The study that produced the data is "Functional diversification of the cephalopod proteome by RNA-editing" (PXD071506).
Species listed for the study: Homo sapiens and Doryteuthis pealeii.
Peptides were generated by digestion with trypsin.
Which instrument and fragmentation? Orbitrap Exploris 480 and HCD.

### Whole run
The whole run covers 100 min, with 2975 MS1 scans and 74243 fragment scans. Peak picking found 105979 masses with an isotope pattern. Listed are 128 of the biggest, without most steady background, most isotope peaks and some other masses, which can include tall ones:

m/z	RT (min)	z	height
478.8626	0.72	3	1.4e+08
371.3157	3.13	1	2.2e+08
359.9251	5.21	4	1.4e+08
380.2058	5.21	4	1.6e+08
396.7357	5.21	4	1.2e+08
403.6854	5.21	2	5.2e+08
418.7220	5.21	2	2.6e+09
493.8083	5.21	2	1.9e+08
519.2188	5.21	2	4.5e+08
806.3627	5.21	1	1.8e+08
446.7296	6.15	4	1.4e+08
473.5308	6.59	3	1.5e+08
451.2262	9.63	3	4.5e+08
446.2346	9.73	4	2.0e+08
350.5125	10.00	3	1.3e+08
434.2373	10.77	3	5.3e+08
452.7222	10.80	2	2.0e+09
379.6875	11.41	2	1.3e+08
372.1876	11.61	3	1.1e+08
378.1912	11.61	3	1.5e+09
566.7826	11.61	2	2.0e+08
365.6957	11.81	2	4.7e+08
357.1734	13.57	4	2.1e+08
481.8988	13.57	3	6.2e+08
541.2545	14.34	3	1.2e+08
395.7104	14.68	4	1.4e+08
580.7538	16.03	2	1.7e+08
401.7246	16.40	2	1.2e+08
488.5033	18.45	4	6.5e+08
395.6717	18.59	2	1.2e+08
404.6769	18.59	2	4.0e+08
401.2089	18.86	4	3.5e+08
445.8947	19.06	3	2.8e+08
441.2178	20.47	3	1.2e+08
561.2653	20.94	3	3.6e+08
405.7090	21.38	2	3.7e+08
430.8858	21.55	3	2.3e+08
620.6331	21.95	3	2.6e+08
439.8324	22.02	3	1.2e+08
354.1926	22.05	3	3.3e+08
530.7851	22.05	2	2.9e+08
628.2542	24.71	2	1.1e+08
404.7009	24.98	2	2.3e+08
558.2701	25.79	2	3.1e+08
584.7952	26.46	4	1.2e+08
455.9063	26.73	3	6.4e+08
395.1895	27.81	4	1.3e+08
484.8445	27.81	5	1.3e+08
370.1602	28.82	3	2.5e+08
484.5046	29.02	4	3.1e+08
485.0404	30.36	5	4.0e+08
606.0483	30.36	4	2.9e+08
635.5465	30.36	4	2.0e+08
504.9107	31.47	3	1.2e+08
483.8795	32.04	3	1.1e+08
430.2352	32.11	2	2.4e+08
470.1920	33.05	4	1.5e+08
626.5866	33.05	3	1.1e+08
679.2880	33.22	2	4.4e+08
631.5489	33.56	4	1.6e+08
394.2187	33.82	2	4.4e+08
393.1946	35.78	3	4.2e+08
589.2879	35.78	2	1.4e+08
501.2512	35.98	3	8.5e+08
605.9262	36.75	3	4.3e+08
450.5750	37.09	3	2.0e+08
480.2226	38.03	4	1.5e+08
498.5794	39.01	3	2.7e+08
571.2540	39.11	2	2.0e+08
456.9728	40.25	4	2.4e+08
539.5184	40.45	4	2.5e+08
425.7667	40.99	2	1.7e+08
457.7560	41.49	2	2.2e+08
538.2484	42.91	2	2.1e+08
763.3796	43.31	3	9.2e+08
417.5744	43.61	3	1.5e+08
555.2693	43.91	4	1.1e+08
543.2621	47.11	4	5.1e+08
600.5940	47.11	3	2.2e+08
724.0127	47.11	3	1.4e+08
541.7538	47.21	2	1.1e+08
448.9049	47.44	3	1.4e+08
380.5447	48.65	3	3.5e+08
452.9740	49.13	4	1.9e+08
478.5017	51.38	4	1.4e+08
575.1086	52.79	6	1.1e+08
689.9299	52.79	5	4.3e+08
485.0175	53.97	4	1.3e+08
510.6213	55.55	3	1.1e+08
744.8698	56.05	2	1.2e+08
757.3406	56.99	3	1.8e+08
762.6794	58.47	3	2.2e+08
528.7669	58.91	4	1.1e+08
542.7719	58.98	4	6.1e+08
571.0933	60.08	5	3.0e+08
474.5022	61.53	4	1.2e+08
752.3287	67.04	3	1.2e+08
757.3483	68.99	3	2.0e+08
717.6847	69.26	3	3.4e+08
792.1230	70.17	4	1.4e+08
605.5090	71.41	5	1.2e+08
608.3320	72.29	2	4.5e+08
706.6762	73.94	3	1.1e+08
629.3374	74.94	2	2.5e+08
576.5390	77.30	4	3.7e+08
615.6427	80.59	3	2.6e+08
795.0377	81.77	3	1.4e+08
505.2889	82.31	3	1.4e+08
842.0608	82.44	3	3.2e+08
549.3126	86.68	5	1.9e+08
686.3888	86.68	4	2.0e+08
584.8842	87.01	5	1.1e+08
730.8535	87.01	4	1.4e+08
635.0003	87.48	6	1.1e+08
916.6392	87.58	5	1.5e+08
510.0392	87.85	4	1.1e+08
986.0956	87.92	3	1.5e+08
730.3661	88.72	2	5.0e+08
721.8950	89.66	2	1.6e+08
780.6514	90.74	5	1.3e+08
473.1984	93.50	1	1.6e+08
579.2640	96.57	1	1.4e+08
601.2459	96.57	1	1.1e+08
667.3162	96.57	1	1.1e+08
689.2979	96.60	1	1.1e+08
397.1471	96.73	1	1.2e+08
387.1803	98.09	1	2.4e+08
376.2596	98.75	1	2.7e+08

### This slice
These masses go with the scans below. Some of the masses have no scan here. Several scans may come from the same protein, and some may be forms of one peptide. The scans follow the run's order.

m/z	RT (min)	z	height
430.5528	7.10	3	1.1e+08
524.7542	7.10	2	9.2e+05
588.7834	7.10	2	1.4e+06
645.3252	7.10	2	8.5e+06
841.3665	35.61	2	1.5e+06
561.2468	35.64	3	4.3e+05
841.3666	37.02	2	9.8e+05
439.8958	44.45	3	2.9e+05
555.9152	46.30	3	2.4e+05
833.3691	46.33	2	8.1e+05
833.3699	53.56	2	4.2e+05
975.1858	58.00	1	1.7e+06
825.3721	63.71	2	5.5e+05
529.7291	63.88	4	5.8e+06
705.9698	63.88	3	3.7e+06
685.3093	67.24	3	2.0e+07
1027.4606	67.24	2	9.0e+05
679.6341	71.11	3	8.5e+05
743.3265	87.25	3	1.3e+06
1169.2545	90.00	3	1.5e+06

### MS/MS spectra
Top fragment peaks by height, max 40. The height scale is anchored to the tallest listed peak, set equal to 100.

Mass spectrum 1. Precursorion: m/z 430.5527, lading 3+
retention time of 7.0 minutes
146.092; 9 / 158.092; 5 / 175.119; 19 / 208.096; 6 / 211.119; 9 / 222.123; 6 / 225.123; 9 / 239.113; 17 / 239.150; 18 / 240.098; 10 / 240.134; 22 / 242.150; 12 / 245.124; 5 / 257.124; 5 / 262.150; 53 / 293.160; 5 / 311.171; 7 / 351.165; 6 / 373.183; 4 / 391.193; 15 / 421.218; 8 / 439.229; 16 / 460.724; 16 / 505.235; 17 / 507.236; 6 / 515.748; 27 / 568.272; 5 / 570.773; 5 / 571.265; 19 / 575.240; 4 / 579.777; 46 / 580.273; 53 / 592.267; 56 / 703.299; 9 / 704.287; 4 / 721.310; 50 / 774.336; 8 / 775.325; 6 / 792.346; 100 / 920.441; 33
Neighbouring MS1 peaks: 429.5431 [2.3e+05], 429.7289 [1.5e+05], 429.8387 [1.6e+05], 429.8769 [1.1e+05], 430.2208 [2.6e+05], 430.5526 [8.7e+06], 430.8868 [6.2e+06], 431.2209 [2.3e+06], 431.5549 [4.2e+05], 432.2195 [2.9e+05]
Peak assignments: 175.119 [y1 +R] | 262.150 [y2 +S] | 391.193 [y3 +E] | 505.235 [y4 +N] | 592.267 [y5 +S] | 721.310 [y6 +E] | 792.346 [y7 +A] | 920.441 [y8 +K] | 460.724 [y8(2+)] | 242.150 [b2 +IQ] | 158.092 [y1-NH3] | 245.124 [y2-NH3] | 373.183 [y3-H2O] | 575.240 [y5-NH3] | 703.299 [y6-H2O] | 704.287 [y6-NH3] | 774.336 [y7-H2O] | 775.325 [y7-NH3] | 515.748 [y9-H2O(2+)] | 579.777 [y10-H2O(2+)] | 580.273 [y10-NH3(2+)] | 225.123 [b2-NH3] | 257.124 [int. QQ]
Interpretation: IQQKAESNESR
Probability: 99%
Source protein: Synaptosomal-associated protein (Q8T3S4, Doryteuthis pealeii)

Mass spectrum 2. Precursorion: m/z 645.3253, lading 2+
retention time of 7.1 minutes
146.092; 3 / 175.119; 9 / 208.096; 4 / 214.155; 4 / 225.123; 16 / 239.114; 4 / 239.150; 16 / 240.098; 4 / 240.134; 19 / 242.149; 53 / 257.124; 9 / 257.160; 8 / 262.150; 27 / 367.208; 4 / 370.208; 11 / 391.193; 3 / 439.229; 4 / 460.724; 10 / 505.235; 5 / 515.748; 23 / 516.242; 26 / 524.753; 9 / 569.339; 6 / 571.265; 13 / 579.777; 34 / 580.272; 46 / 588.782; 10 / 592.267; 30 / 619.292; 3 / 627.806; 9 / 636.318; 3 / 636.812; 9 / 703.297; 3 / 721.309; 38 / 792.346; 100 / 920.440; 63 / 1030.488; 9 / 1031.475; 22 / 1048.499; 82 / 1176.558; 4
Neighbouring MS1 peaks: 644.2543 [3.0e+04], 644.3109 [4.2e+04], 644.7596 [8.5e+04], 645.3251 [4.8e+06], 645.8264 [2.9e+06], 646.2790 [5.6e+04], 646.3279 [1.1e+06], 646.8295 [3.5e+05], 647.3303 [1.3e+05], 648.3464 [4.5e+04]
The same neutral mass as scan 1, in a different charge state and at about the same time. The peaks in common include scan 1's y2, y3, y4, y5, y6, y7, y8 and y8(2+).
Peak assignments: 175.119 [y1 +R] | 262.150 [y2 +S] | 391.193 [y3 +E] | 505.235 [y4 +N] | 592.267 [y5 +S] | 721.309 [y6 +E] | 792.346 [y7 +A] | 920.440 [y8 +K] | 460.724 [y8(2+)] | 1048.499 [y9 +Q] | 524.753 [y9(2+)] | 1176.558 [y10 +Q] | 588.782 [y10(2+)] | 242.149 [b2 +IQ] | 370.208 [b3 +Q] | 569.339 [b5 +KA] | 703.297 [y6-H2O] | 1030.488 [y9-H2O] | 1031.475 [y9-NH3] | 515.748 [y9-H2O(2+)] | 516.242 [y9-NH3(2+)] | 579.777 [y10-H2O(2+)] | 580.272 [y10-NH3(2+)] | 225.123 [b2-NH3] | 214.155 [a2] | 636.318 [precursor-H2O(2+)] | 636.812 [precursor-NH3(2+)] | 257.124 [int. QQ] | 257.160 [int. QK]
Interpretation: IQQKAESNESR
Probability: 99%
Source protein: Synaptosomal-associated protein (Q8T3S4, Doryteuthis pealeii)

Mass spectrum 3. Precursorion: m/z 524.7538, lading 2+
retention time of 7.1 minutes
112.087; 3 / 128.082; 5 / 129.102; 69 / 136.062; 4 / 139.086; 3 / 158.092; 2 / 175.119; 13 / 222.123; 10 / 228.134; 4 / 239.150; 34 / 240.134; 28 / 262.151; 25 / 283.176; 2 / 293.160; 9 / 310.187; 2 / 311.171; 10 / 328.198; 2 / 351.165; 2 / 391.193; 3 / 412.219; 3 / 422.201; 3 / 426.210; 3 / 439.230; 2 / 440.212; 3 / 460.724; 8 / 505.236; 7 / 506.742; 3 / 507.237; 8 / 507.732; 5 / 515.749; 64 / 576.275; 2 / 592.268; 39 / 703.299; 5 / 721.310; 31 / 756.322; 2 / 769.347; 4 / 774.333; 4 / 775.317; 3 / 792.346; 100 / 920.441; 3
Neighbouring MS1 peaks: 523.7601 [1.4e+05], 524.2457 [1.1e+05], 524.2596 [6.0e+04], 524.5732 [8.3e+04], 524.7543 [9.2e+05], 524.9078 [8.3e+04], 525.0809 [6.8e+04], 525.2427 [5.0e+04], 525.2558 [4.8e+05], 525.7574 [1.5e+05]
Compared with scan 2, this peptide measures about 241.14 Da lighter. The two peak together, so the shorter may have broken off the longer in the ion source. Shared peaks include that scan's y2, y3, y4, y5, y6, y7, y8 and y8(2+). Moved by the same mass: scan 2's b5 to 328.198 (b3 here).
Peak assignments: 175.119 [y1 +R] | 262.151 [y2 +S] | 391.193 [y3 +E] | 505.236 [y4 +N] | 592.268 [y5 +S] | 721.310 [y6 +E] | 792.346 [y7 +A] | 920.441 [y8 +K] | 460.724 [y8(2+)] | 328.198 [b3 +QKA] | 158.092 [y1-NH3] | 703.299 [y6-H2O] | 774.333 [y7-H2O] | 775.317 [y7-NH3] | 239.150 [b2-H2O] | 240.134 [b2-NH3] | 310.187 [b3-H2O] | 311.171 [b3-NH3] | 439.230 [b4-H2O] | 440.212 [b4-NH3] | 769.347 [b7-H2O] | 515.749 [precursor-H2O(2+)] | 112.087 [immonium R-NH3]
Interpretation: QKAESNESR
Probability: 99%
Source protein: Synaptosomal-associated protein (Q8T3S4, Doryteuthis pealeii)

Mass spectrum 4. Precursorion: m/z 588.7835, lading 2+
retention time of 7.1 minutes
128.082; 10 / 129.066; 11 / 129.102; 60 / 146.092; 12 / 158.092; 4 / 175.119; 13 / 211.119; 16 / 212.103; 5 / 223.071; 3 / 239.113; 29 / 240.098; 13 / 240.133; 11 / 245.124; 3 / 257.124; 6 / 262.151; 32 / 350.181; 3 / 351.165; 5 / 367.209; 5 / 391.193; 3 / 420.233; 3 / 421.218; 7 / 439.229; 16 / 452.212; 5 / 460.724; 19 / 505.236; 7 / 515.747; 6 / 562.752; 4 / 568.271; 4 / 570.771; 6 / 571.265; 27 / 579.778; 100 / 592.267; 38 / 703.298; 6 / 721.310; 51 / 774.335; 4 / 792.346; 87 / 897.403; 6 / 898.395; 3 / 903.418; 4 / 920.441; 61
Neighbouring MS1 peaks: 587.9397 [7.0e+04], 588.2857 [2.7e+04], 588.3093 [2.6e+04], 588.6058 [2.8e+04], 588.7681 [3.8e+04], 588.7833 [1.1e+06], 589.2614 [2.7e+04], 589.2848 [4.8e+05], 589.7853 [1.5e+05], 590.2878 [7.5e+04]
Relative to scan 2, this peptide measures about 113.08 Da lighter. The two peak together, so the shorter may have broken off the longer in the ion source. Recurring here: scan 2's y2, y3, y4, y5, y6, y7, y8 and y8(2+). Shifted by that mass: that scan's b3 to 257.124 (b2 here).
Peak assignments: 175.119 [y1 +R] | 262.151 [y2 +S] | 391.193 [y3 +E] | 505.236 [y4 +N] | 592.267 [y5 +S] | 721.310 [y6 +E] | 792.346 [y7 +A] | 920.441 [y8 +K] | 460.724 [y8(2+)] | 257.124 [b2 +QQ] | 158.092 [y1-NH3] | 245.124 [y2-NH3] | 703.298 [y6-H2O] | 774.335 [y7-H2O] | 903.418 [y8-NH3] | 452.212 [y8-NH3(2+)] | 515.747 [y9-H2O(2+)] | 239.113 [b2-H2O] | 240.098 [b2-NH3] | 367.209 [b3-H2O] | 439.229 [b4-NH3] | 568.271 [b5-NH3] | 897.403 [b8-H2O] | 898.395 [b8-NH3] | 579.778 [precursor-H2O(2+)]
Interpretation: QQKAESNESR
Probability: 99%
Source protein: Synaptosomal-associated protein (Q8T3S4, Doryteuthis pealeii)

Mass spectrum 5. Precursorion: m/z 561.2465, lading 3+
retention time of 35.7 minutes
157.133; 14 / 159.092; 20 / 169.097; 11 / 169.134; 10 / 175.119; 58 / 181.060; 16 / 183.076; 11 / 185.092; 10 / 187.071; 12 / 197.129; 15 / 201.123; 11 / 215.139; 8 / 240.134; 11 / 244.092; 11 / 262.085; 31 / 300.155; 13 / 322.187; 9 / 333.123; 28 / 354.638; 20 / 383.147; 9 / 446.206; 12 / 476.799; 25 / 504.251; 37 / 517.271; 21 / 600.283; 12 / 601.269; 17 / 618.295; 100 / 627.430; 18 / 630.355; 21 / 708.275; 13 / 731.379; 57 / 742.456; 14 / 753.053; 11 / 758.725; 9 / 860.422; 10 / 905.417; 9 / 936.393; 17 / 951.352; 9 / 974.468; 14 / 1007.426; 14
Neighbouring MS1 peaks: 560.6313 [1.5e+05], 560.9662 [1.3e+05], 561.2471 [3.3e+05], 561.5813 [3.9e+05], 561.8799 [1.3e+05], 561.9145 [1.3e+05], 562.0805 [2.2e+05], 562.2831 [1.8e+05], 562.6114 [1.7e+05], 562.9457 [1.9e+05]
Peak assignments: 175.119 [y1 +R] | 504.251 [y4 +SQN] | 974.468 [y9] | 262.085 [b2 +NM(+15.99)] | 333.123 [b3 +A] | 446.206 [b4 +I] | 708.275 [b6 +DM(+15.99)] | 300.155 [int. AID]
Interpretation: NM(+15.99)AIDM(+15.99)GNEIGSQNR
Probability: 90%
Source protein: Synaptosomal-associated protein (Q8T3S4, Doryteuthis pealeii)

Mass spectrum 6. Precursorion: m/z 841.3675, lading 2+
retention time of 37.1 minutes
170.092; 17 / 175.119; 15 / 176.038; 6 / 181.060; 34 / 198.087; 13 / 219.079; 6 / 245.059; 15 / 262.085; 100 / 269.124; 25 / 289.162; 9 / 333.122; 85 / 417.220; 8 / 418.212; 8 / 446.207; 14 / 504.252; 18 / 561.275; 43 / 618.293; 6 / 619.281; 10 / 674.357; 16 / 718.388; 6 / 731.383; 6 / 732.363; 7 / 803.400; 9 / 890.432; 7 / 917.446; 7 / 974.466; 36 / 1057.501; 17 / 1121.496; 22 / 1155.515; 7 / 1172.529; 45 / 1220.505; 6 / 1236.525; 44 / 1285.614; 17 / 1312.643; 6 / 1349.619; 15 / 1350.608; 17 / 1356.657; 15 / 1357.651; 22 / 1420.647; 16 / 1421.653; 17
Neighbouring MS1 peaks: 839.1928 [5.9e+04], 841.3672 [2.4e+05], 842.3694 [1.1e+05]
Same neutral mass as scan 5, in a different charge state. The peaks in common include scan 5's b2, b3, b4, y1, y4 and y9.
Peak assignments: 175.119 [y1 +R] | 289.162 [y2 +N] | 417.220 [y3 +Q] | 504.252 [y4 +S] | 561.275 [y5 +G] | 674.357 [y6 +I] | 803.400 [y7 +E] | 917.446 [y8 +N] | 974.466 [y9 +G] | 1121.496 [y10 +M(+15.99)] | 1236.525 [y11 +D] | 1349.619 [y12 +I] | 1420.647 [y13 +A] | 262.085 [b2 +NM(+15.99)] | 333.122 [b3 +A] | 446.207 [b4 +I] | 1057.501 [y10-CH4SO] | 1172.529 [y11-CH4SO] | 1285.614 [y12-CH4SO] | 1356.657 [y13-CH4SO] | 198.087 [b2-CH4SO] | 245.059 [b2-NH3] | 269.124 [b3-CH4SO] | 418.212 [a4] | 219.079 [int. M(+15.99)A] | 1357.651 [y13-CH4SO isotope] | 1421.653 [y13 isotope]
Interpretation: NM(+15.99)AIDM(+15.99)GNEIGSQNR
Probability: 99%
Source protein: Synaptosomal-associated protein (Q8T3S4, Doryteuthis pealeii)

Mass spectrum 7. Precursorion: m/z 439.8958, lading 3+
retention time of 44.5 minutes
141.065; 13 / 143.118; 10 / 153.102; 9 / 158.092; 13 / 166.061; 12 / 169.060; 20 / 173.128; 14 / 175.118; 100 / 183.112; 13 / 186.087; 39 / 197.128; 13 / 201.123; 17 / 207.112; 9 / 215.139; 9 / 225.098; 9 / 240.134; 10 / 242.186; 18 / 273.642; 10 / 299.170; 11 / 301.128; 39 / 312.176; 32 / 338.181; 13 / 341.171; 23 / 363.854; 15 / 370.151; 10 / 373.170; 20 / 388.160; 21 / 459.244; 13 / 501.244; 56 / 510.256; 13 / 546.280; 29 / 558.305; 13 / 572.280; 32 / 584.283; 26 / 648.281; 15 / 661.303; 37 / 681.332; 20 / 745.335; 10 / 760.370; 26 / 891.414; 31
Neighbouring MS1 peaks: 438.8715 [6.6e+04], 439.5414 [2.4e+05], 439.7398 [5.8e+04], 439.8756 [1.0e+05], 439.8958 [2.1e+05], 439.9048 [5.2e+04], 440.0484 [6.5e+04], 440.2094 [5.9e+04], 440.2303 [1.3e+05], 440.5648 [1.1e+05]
Peak assignments: 175.118 [y1 +R] | 312.176 [y2 +H] | 459.244 [y3 +F] | 546.280 [y4 +S] | 273.642 [y4(2+)] | 661.303 [y5 +D] | 760.370 [y6 +V] | 891.414 [y7 +M] | 510.256 [y8(2+) +K] | 186.087 [b2 +GQ] | 299.170 [b3 +L] | 558.305 [b5 +KM] | 572.280 [b10(2+)] | 169.060 [b2-NH3] | 158.092 [a2] | 242.186 [int. LK]
Interpretation: GQLKMVDSFHR
Probability: 99%
Source protein: Liprin-alpha-3 (PPFIA3, O75145, Homo sapiens) (or a close relative)

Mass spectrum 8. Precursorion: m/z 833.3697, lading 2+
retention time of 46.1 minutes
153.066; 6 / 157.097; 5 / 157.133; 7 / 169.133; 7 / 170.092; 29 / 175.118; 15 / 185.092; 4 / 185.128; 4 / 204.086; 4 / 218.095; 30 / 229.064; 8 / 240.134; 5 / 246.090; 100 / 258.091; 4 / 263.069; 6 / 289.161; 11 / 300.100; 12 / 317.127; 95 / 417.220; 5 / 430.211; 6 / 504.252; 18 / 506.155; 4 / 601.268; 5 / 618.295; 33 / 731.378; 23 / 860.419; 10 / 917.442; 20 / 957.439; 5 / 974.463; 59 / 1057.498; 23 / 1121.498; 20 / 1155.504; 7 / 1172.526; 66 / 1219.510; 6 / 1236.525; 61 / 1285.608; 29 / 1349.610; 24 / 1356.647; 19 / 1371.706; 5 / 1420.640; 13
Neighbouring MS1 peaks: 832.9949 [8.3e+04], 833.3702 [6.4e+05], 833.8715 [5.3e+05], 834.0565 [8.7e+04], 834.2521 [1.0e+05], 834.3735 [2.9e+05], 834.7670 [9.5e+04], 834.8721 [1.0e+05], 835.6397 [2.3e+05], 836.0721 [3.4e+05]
Compared with scan 5, the neutral mass is about 15.99 Da lighter. Shared peaks include that scan's y1, y4 and y9. Moved by the same mass: scan 5's b2 to 246.090, b3 to 317.127, b4 to 430.211.
Peak assignments: 175.118 [y1 +R] | 289.161 [y2 +N] | 417.220 [y3 +Q] | 504.252 [y4 +S] | 917.442 [y8] | 974.463 [y9 +G] | 1121.498 [y10 +M(+15.99)] | 1236.525 [y11 +D] | 1349.610 [y12 +I] | 1420.640 [y13 +A] | 246.090 [b2 +NM] | 317.127 [b3 +A] | 430.211 [b4 +I] | 957.439 [y9-NH3] | 1057.498 [y10-CH4SO] | 1172.526 [y11-CH4SO] | 1285.608 [y12-CH4SO] | 1356.647 [y13-CH4SO] | 229.064 [b2-NH3] | 300.100 [b3-NH3] | 218.095 [a2] | 157.133 [int. AI-CO] | 185.128 [int. AI] | 263.069 [int. DM(+15.99)]
Interpretation: NMAIDM(+15.99)GNEIGSQNR
Probability: 99%
Source protein: Synaptosomal-associated protein (Q8T3S4, Doryteuthis pealeii)

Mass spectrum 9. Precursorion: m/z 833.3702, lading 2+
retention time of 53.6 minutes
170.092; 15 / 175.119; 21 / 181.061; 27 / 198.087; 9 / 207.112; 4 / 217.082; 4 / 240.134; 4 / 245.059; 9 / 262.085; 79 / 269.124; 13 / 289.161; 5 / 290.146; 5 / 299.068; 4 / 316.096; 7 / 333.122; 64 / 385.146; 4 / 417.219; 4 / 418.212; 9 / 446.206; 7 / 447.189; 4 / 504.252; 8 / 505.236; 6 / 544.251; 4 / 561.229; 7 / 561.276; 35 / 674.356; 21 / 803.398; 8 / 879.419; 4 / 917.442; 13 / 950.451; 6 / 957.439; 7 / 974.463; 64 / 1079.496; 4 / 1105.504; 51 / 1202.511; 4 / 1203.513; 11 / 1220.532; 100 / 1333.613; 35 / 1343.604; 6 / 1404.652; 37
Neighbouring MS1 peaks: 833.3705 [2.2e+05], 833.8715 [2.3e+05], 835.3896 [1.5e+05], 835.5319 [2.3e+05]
The same precursor as scan 8, but 7 min later. A modification may sit on another residue here, which would move the fragments between the two sites. Shared peaks include scan 8's y1, y2, y3, y4, y8 and y9.
Peak assignments: 175.119 [y1 +R] | 289.161 [y2 +N] | 417.219 [y3 +Q] | 504.252 [y4 +S] | 561.276 [y5 +G] | 674.356 [y6 +I] | 803.398 [y7 +E] | 917.442 [y8 +N] | 974.463 [y9 +G] | 1105.504 [y10 +M] | 1220.532 [y11 +D] | 1333.613 [y12 +I] | 1404.652 [y13 +A] | 262.085 [b2 +NM(+15.99)] | 333.122 [b3 +A] | 446.206 [b4 +I] | 561.229 [b5 +D] | 544.251 [y5-NH3] | 957.439 [y9-NH3] | 1202.511 [y11-H2O] | 1203.513 [y11-NH3] | 198.087 [b2-CH4SO] | 245.059 [b2-NH3] | 269.124 [b3-CH4SO] | 316.096 [b3-NH3] | 418.212 [a4] | 447.189 [int. M(+15.99)AID]
Interpretation: NM(+15.99)AIDMGNEIGSQNR
Probability: 99%
Source protein: Synaptosomal-associated protein (Q8T3S4, Doryteuthis pealeii)

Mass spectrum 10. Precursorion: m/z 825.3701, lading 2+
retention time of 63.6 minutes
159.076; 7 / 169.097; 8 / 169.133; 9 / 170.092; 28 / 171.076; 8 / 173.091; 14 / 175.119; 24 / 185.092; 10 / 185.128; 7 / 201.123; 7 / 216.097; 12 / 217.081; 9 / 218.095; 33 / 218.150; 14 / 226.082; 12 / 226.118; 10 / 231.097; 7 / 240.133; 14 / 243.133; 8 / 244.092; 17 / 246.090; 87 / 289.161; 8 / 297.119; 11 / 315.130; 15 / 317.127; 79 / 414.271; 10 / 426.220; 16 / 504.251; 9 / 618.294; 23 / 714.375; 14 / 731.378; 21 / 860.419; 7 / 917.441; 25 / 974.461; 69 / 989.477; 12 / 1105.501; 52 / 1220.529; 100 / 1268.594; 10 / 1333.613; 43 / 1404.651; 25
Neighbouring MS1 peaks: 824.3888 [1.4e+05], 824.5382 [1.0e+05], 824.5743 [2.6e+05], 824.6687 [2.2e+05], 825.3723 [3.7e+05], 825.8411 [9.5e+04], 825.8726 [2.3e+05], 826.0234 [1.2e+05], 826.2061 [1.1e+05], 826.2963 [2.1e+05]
Against scan 8, this peptide measures about 16.00 Da lighter. Shared peaks include scan 8's b2, b3, y1, y2, y4, y8 and y9. Moved by the same mass: that scan's y10 to 1105.501, y11 to 1220.529, y12 to 1333.613, y13 to 1404.651.
Peak assignments: 175.119 [y1 +R] | 289.161 [y2 +N] | 504.251 [y4 +SQ] | 917.441 [y8] | 974.461 [y9 +G] | 1105.501 [y10 +M] | 1220.529 [y11 +D] | 1333.613 [y12 +I] | 1404.651 [y13 +A] | 246.090 [b2 +NM] | 317.127 [b3 +A] | 218.095 [a2] | 185.128 [int. AI] | 216.097 [int. SQ] | 226.082 [int. NE-H2O] | 243.133 [int. EI] | 244.092 [int. NE]
Interpretation: NMAIDMGNEIGSQNR
Probability: 99%
Source protein: Synaptosomal-associated protein (Q8T3S4, Doryteuthis pealeii)

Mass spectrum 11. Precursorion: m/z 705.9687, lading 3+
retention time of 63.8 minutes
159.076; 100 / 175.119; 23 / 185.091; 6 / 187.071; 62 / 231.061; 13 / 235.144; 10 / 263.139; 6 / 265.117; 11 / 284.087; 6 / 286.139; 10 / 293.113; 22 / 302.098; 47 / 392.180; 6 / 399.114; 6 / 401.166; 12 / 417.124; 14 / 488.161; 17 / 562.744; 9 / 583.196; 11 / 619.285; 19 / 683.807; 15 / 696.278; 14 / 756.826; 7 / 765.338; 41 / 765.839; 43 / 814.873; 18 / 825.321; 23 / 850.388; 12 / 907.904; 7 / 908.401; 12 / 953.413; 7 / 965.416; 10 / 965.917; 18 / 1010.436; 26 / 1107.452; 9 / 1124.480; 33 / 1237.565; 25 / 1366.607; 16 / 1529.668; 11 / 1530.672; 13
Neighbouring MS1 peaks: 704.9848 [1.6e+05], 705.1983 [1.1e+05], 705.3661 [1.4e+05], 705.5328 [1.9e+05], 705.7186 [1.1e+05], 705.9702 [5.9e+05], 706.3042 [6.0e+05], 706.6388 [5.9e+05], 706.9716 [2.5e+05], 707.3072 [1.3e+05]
Peak assignments: 175.119 [y1 +R] | 583.196 [y4 +C(+119.00)GE] | 696.278 [y5 +L] | 825.321 [y6 +E] | 953.413 [y7 +K] | 1010.436 [y8 +G] | 1124.480 [y9 +N] | 562.744 [y9(2+)] | 1237.565 [y10 +L] | 619.285 [y10(2+)] | 1366.607 [y11 +E] | 683.807 [y11(2+)] | 1529.668 [y12 +Y] | 765.338 [y12(2+)] | 814.873 [y13(2+) +V] | 850.388 [y14(2+) +A] | 907.904 [y15(2+) +D] | 965.416 [y16(2+) +D] | 187.071 [b2 +DA] | 302.098 [b3 +D] | 417.124 [b4 +D] | 488.161 [b5 +A] | 1107.452 [y9-NH3] | 756.826 [y12-NH3(2+)] | 284.087 [b3-H2O] | 399.114 [b4-H2O] | 159.076 [a2] | 231.061 [int. DD] | 235.144 [int. VY-CO] | 263.139 [int. VY] | 265.117 [int. YE-CO] | 286.139 [int. DAV] | 293.113 [int. YE] | 392.180 [int. VYE] | 401.166 [int. DDAV] | 765.839 [y12(2+) isotope] | 908.401 [y15(2+) isotope] | 965.917 [y16(2+) isotope] | 1530.672 [y12 isotope]
Interpretation: DADDAVYELNGKELC(+119.00)GER
Probability: 85%
Source protein: Serine/arginine-rich splicing factor 6 (SRSF6, Q13247, Homo sapiens)

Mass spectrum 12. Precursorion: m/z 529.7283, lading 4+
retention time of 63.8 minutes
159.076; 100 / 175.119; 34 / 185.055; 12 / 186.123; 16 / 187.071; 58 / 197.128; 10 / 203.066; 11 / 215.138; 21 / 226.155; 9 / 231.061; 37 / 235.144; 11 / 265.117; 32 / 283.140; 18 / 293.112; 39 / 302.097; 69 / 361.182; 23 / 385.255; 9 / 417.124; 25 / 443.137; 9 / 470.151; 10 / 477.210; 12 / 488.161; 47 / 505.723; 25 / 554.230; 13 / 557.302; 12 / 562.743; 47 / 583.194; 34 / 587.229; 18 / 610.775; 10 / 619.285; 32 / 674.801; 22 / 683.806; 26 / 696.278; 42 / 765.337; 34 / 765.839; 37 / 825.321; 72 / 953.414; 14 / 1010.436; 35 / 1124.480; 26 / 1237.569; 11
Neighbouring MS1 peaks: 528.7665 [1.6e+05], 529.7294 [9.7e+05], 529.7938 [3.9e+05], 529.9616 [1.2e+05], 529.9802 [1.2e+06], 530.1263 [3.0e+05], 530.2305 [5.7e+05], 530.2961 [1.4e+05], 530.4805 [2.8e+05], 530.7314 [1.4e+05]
Same neutral mass as scan 11, in a different charge state and at about the same time. Recurring here: that scan's y7, y8, y9, y9(2+), y10, y10(2+), y11(2+) and y12(2+).
Peak assignments: 175.119 [y1 +R] | 361.182 [y3 +GE] | 583.194 [y4 +C(+119.00)] | 696.278 [y5 +L] | 825.321 [y6 +E] | 953.414 [y7 +K] | 477.210 [y7(2+)] | 1010.436 [y8 +G] | 505.723 [y8(2+)] | 1124.480 [y9 +N] | 562.743 [y9(2+)] | 1237.569 [y10 +L] | 619.285 [y10(2+)] | 683.806 [y11(2+) +E] | 765.337 [y12(2+) +Y] | 187.071 [b2 +DA] | 302.097 [b3 +D] | 417.124 [b4 +D] | 488.161 [b5 +A] | 587.229 [b6 +V] | 554.230 [y9-NH3(2+)] | 610.775 [y10-NH3(2+)] | 674.801 [y11-H2O(2+)] | 470.151 [b5-H2O] | 159.076 [a2] | 186.123 [int. GK] | 203.066 [int. DD-CO] | 231.061 [int. DD] | 265.117 [int. YE-CO] | 293.112 [int. YE] | 765.839 [y12(2+) isotope]
Interpretation: DADDAVYELNGKELC(+119.00)GER
Probability: 90%
Source protein: Serine/arginine-rich splicing factor 6 (SRSF6, Q13247, Homo sapiens)

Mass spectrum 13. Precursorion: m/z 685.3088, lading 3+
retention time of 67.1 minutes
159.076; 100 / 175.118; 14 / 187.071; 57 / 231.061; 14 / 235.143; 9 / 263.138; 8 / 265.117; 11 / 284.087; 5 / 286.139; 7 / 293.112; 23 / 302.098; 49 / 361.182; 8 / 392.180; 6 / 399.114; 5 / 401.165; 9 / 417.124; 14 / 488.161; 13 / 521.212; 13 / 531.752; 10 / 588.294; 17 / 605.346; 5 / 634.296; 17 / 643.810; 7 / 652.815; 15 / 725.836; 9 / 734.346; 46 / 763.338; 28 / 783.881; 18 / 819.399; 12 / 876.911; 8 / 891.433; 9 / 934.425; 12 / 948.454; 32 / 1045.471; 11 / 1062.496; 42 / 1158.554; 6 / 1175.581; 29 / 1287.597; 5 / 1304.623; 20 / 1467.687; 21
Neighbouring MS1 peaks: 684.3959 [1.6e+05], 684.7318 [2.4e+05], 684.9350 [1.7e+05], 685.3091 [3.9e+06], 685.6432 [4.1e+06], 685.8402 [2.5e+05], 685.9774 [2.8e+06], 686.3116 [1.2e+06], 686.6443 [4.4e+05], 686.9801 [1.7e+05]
Against scan 12, the neutral mass is about 61.98 Da lighter. The peaks in common include that scan's b2, b3, b4, b5, y1 and y3. Shifted by that mass: scan 12's y4 to 521.212, y5 to 634.296, y6 to 763.338, y7 to 891.433, y8 to 948.454.
Peak assignments: 175.118 [y1 +R] | 361.182 [y3 +GE] | 521.212 [y4 +C(+57.02)] | 634.296 [y5 +L] | 763.338 [y6 +E] | 891.433 [y7 +K] | 948.454 [y8 +G] | 1062.496 [y9 +N] | 531.752 [y9(2+)] | 1175.581 [y10 +L] | 588.294 [y10(2+)] | 1304.623 [y11 +E] | 652.815 [y11(2+)] | 1467.687 [y12 +Y] | 734.346 [y12(2+)] | 783.881 [y13(2+) +V] | 819.399 [y14(2+) +A] | 876.911 [y15(2+) +D] | 934.425 [y16(2+) +D] | 187.071 [b2 +DA] | 302.098 [b3 +D] | 417.124 [b4 +D] | 488.161 [b5 +A] | 1045.471 [y9-NH3] | 1158.554 [y10-NH3] | 1287.597 [y11-NH3] | 643.810 [y11-H2O(2+)] | 725.836 [y12-NH3(2+)] | 284.087 [b3-H2O] | 399.114 [b4-H2O] | 159.076 [a2] | 231.061 [int. DD] | 235.143 [int. VY-CO] | 263.138 [int. VY] | 265.117 [int. YE-CO] | 286.139 [int. DAV] | 293.112 [int. YE] | 392.180 [int. VYE] | 401.165 [int. DDAV]
Interpretation: DADDAVYELNGKELC(+57.02)GER
Probability: 99%
Source protein: Serine/arginine-rich splicing factor 6 (SRSF6, Q13247, Homo sapiens)

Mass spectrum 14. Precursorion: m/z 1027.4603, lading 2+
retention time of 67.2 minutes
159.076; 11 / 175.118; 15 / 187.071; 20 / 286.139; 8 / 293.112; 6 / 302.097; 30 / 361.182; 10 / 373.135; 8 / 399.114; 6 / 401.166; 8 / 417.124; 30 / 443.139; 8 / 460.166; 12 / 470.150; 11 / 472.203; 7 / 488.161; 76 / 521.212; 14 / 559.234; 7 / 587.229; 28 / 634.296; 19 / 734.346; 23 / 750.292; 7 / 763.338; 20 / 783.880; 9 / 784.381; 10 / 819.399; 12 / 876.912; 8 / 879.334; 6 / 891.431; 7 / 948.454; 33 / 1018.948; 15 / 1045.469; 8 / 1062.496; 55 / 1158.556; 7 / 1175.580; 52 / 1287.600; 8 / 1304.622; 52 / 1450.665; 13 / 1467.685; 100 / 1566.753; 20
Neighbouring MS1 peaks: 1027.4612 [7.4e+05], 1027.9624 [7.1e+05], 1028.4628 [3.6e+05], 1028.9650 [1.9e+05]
The same neutral mass as scan 13, at another charge and at about the same time. The peaks in common include that scan's y9, y10, y11, y12, y12(2+), y13(2+), y14(2+) and y15(2+).
Peak assignments: 175.118 [y1 +R] | 361.182 [y3 +GE] | 521.212 [y4 +C(+57.02)] | 634.296 [y5 +L] | 763.338 [y6 +E] | 891.431 [y7 +K] | 948.454 [y8 +G] | 1062.496 [y9 +N] | 1175.580 [y10 +L] | 1304.622 [y11 +E] | 1467.685 [y12 +Y] | 734.346 [y12(2+)] | 1566.753 [y13 +V] | 783.880 [y13(2+)] | 819.399 [y14(2+) +A] | 876.912 [y15(2+) +D] | 187.071 [b2 +DA] | 302.097 [b3 +D] | 417.124 [b4 +D] | 488.161 [b5 +A] | 587.229 [b6 +V] | 750.292 [b7 +Y] | 879.334 [b8 +E] | 1045.469 [y9-NH3] | 1158.556 [y10-NH3] | 1287.600 [y11-NH3] | 1450.665 [y12-NH3] | 399.114 [b4-H2O] | 470.150 [b5-H2O] | 159.076 [a2] | 460.166 [a5] | 559.234 [a6] | 1018.948 [precursor-NH3(2+)] | 286.139 [int. DAV] | 293.112 [int. YE] | 373.135 [int. ADDA] | 401.166 [int. DDAV] | 784.381 [y13(2+) isotope]
Interpretation: DADDAVYELNGKELC(+57.02)GER
Probability: 99%
Source protein: Serine/arginine-rich splicing factor 6 (SRSF6, Q13247, Homo sapiens)

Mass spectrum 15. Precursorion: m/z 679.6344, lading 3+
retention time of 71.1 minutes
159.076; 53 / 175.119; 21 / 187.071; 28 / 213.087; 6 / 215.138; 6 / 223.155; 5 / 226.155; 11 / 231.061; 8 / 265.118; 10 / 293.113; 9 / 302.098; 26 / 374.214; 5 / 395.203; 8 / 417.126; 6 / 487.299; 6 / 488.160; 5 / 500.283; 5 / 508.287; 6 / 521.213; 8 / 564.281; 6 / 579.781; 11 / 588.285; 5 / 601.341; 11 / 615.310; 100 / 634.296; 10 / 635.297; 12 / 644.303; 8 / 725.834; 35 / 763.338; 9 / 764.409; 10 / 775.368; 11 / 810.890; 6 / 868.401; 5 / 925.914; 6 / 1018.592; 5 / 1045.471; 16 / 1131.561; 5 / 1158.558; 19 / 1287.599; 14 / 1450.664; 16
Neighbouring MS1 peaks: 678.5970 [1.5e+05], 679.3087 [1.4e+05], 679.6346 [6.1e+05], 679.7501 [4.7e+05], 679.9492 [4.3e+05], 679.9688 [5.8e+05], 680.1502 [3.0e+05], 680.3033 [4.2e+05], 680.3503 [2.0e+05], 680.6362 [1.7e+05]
Relative to scan 13, this peptide measures about 17.02 Da lighter. The peaks in common include scan 13's b2, b3, b4, b5, y1, y4, y5 and y6. Shifted by that mass, divided by the ion's charge: that scan's y9 to 1045.471, y10 to 1158.558, y10(2+) to 579.781, y11 to 1287.599, y11(2+) to 644.303.
Peak assignments: 175.119 [y1 +R] | 521.213 [y4 +C(+57.02)GE] | 634.296 [y5 +L] | 763.338 [y6 +E] | 1045.471 [y9 +N(-17.03)GK] | 1158.558 [y10 +L] | 579.781 [y10(2+)] | 1287.599 [y11 +E] | 644.303 [y11(2+)] | 1450.664 [y12 +Y] | 725.834 [y12(2+)] | 775.368 [y13(2+) +V] | 810.890 [y14(2+) +A] | 868.401 [y15(2+) +D] | 925.914 [y16(2+) +D] | 187.071 [b2 +DA] | 302.098 [b3 +D] | 417.126 [b4 +D] | 488.160 [b5 +A] | 635.297 [y11-H2O(2+)] | 159.076 [a2] | 231.061 [int. DD] | 265.118 [int. YE-CO] | 293.113 [int. YE]
Interpretation: DADDAVYELN(-17.03)GKELC(+57.02)GER
Probability: 75%
Source protein: Serine/arginine-rich splicing factor 6 (SRSF6, Q13247, Homo sapiens), if the peptide is right

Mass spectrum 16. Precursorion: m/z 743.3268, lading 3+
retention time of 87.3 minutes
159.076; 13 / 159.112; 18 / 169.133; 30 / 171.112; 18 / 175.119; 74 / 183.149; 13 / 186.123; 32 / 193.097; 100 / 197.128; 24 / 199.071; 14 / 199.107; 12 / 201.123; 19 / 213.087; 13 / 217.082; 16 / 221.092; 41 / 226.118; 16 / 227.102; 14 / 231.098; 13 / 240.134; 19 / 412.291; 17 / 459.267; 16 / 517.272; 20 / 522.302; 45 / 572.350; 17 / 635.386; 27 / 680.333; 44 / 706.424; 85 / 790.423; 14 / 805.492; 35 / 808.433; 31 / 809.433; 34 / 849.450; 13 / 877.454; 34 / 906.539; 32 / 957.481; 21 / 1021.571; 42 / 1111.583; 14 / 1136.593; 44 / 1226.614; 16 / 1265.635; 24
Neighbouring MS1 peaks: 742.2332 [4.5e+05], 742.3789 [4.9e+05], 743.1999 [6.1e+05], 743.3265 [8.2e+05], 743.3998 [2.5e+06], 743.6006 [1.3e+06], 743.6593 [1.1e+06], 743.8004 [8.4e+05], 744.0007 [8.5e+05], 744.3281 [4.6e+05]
Peak assignments: 175.119 [y1 +R] | 459.267 [y4 +GNL] | 572.350 [y5 +I] | 790.423 [y7 +SM] | 877.454 [y8 +S] | 217.082 [a2]
Interpretation: EDDM(+15.99)ENNMKEVSSMIGNLR
Probability: 60%
Lower-ranked matches: EDDMENNM(+15.99)KEVSSMIGNLR (prob. 30%)
Source protein: Synaptosomal-associated protein (Q8T3S4, Doryteuthis pealeii)

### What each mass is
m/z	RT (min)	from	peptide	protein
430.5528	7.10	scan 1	IQQKAESNESR	Synaptosomal-associated protein (Q8T3S4)
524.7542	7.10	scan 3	QKAESNESR	Synaptosomal-associated protein (Q8T3S4)
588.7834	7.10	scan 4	QQKAESNESR	Synaptosomal-associated protein (Q8T3S4)
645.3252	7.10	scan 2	IQQKAESNESR	Synaptosomal-associated protein (Q8T3S4)
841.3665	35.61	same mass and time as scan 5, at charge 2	NM(+15.99)AIDM(+15.99)GNEIGSQNR	Synaptosomal-associated protein (Q8T3S4)
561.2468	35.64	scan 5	NM(+15.99)AIDM(+15.99)GNEIGSQNR	Synaptosomal-associated protein (Q8T3S4)
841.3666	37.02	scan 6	NM(+15.99)AIDM(+15.99)GNEIGSQNR	Synaptosomal-associated protein (Q8T3S4)
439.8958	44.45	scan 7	GQLKMVDSFHR	PPFIA3 (or a close relative)
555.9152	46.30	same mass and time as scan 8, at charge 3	NMAIDM(+15.99)GNEIGSQNR	Synaptosomal-associated protein (Q8T3S4)
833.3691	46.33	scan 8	NMAIDM(+15.99)GNEIGSQNR	Synaptosomal-associated protein (Q8T3S4)
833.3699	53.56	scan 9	NM(+15.99)AIDMGNEIGSQNR	Synaptosomal-associated protein (Q8T3S4)
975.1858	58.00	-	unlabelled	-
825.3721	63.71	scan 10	NMAIDMGNEIGSQNR	Synaptosomal-associated protein (Q8T3S4)
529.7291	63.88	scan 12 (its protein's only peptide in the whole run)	DADDAVYELNGKELC(+119.00)GER	SRSF6 (rests on one peptide)
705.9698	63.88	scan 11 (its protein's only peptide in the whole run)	DADDAVYELNGKELC(+119.00)GER	SRSF6 (rests on one peptide)
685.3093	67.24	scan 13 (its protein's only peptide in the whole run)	DADDAVYELNGKELC(+57.02)GER	SRSF6 (rests on one peptide)
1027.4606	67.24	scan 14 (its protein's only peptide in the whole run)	DADDAVYELNGKELC(+57.02)GER	SRSF6 (rests on one peptide)
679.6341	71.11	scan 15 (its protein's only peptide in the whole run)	DADDAVYELN(-17.03)GKELC(+57.02)GER (uncertain)	SRSF6, if the peptide is right (rests on one peptide)
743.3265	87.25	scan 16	EDDM(+15.99)ENNMKEVSSMIGNLR (site uncertain)	Synaptosomal-associated protein (Q8T3S4)
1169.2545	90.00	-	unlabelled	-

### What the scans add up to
- Scans 1, 2, 3, 4, 5, 6, 8, 9, 10 and 16: 5 peptides of Synaptosomal-associated protein (Q8T3S4, Doryteuthis pealeii). These scans cover residues 150-183 and 188-198 of its 212 residues.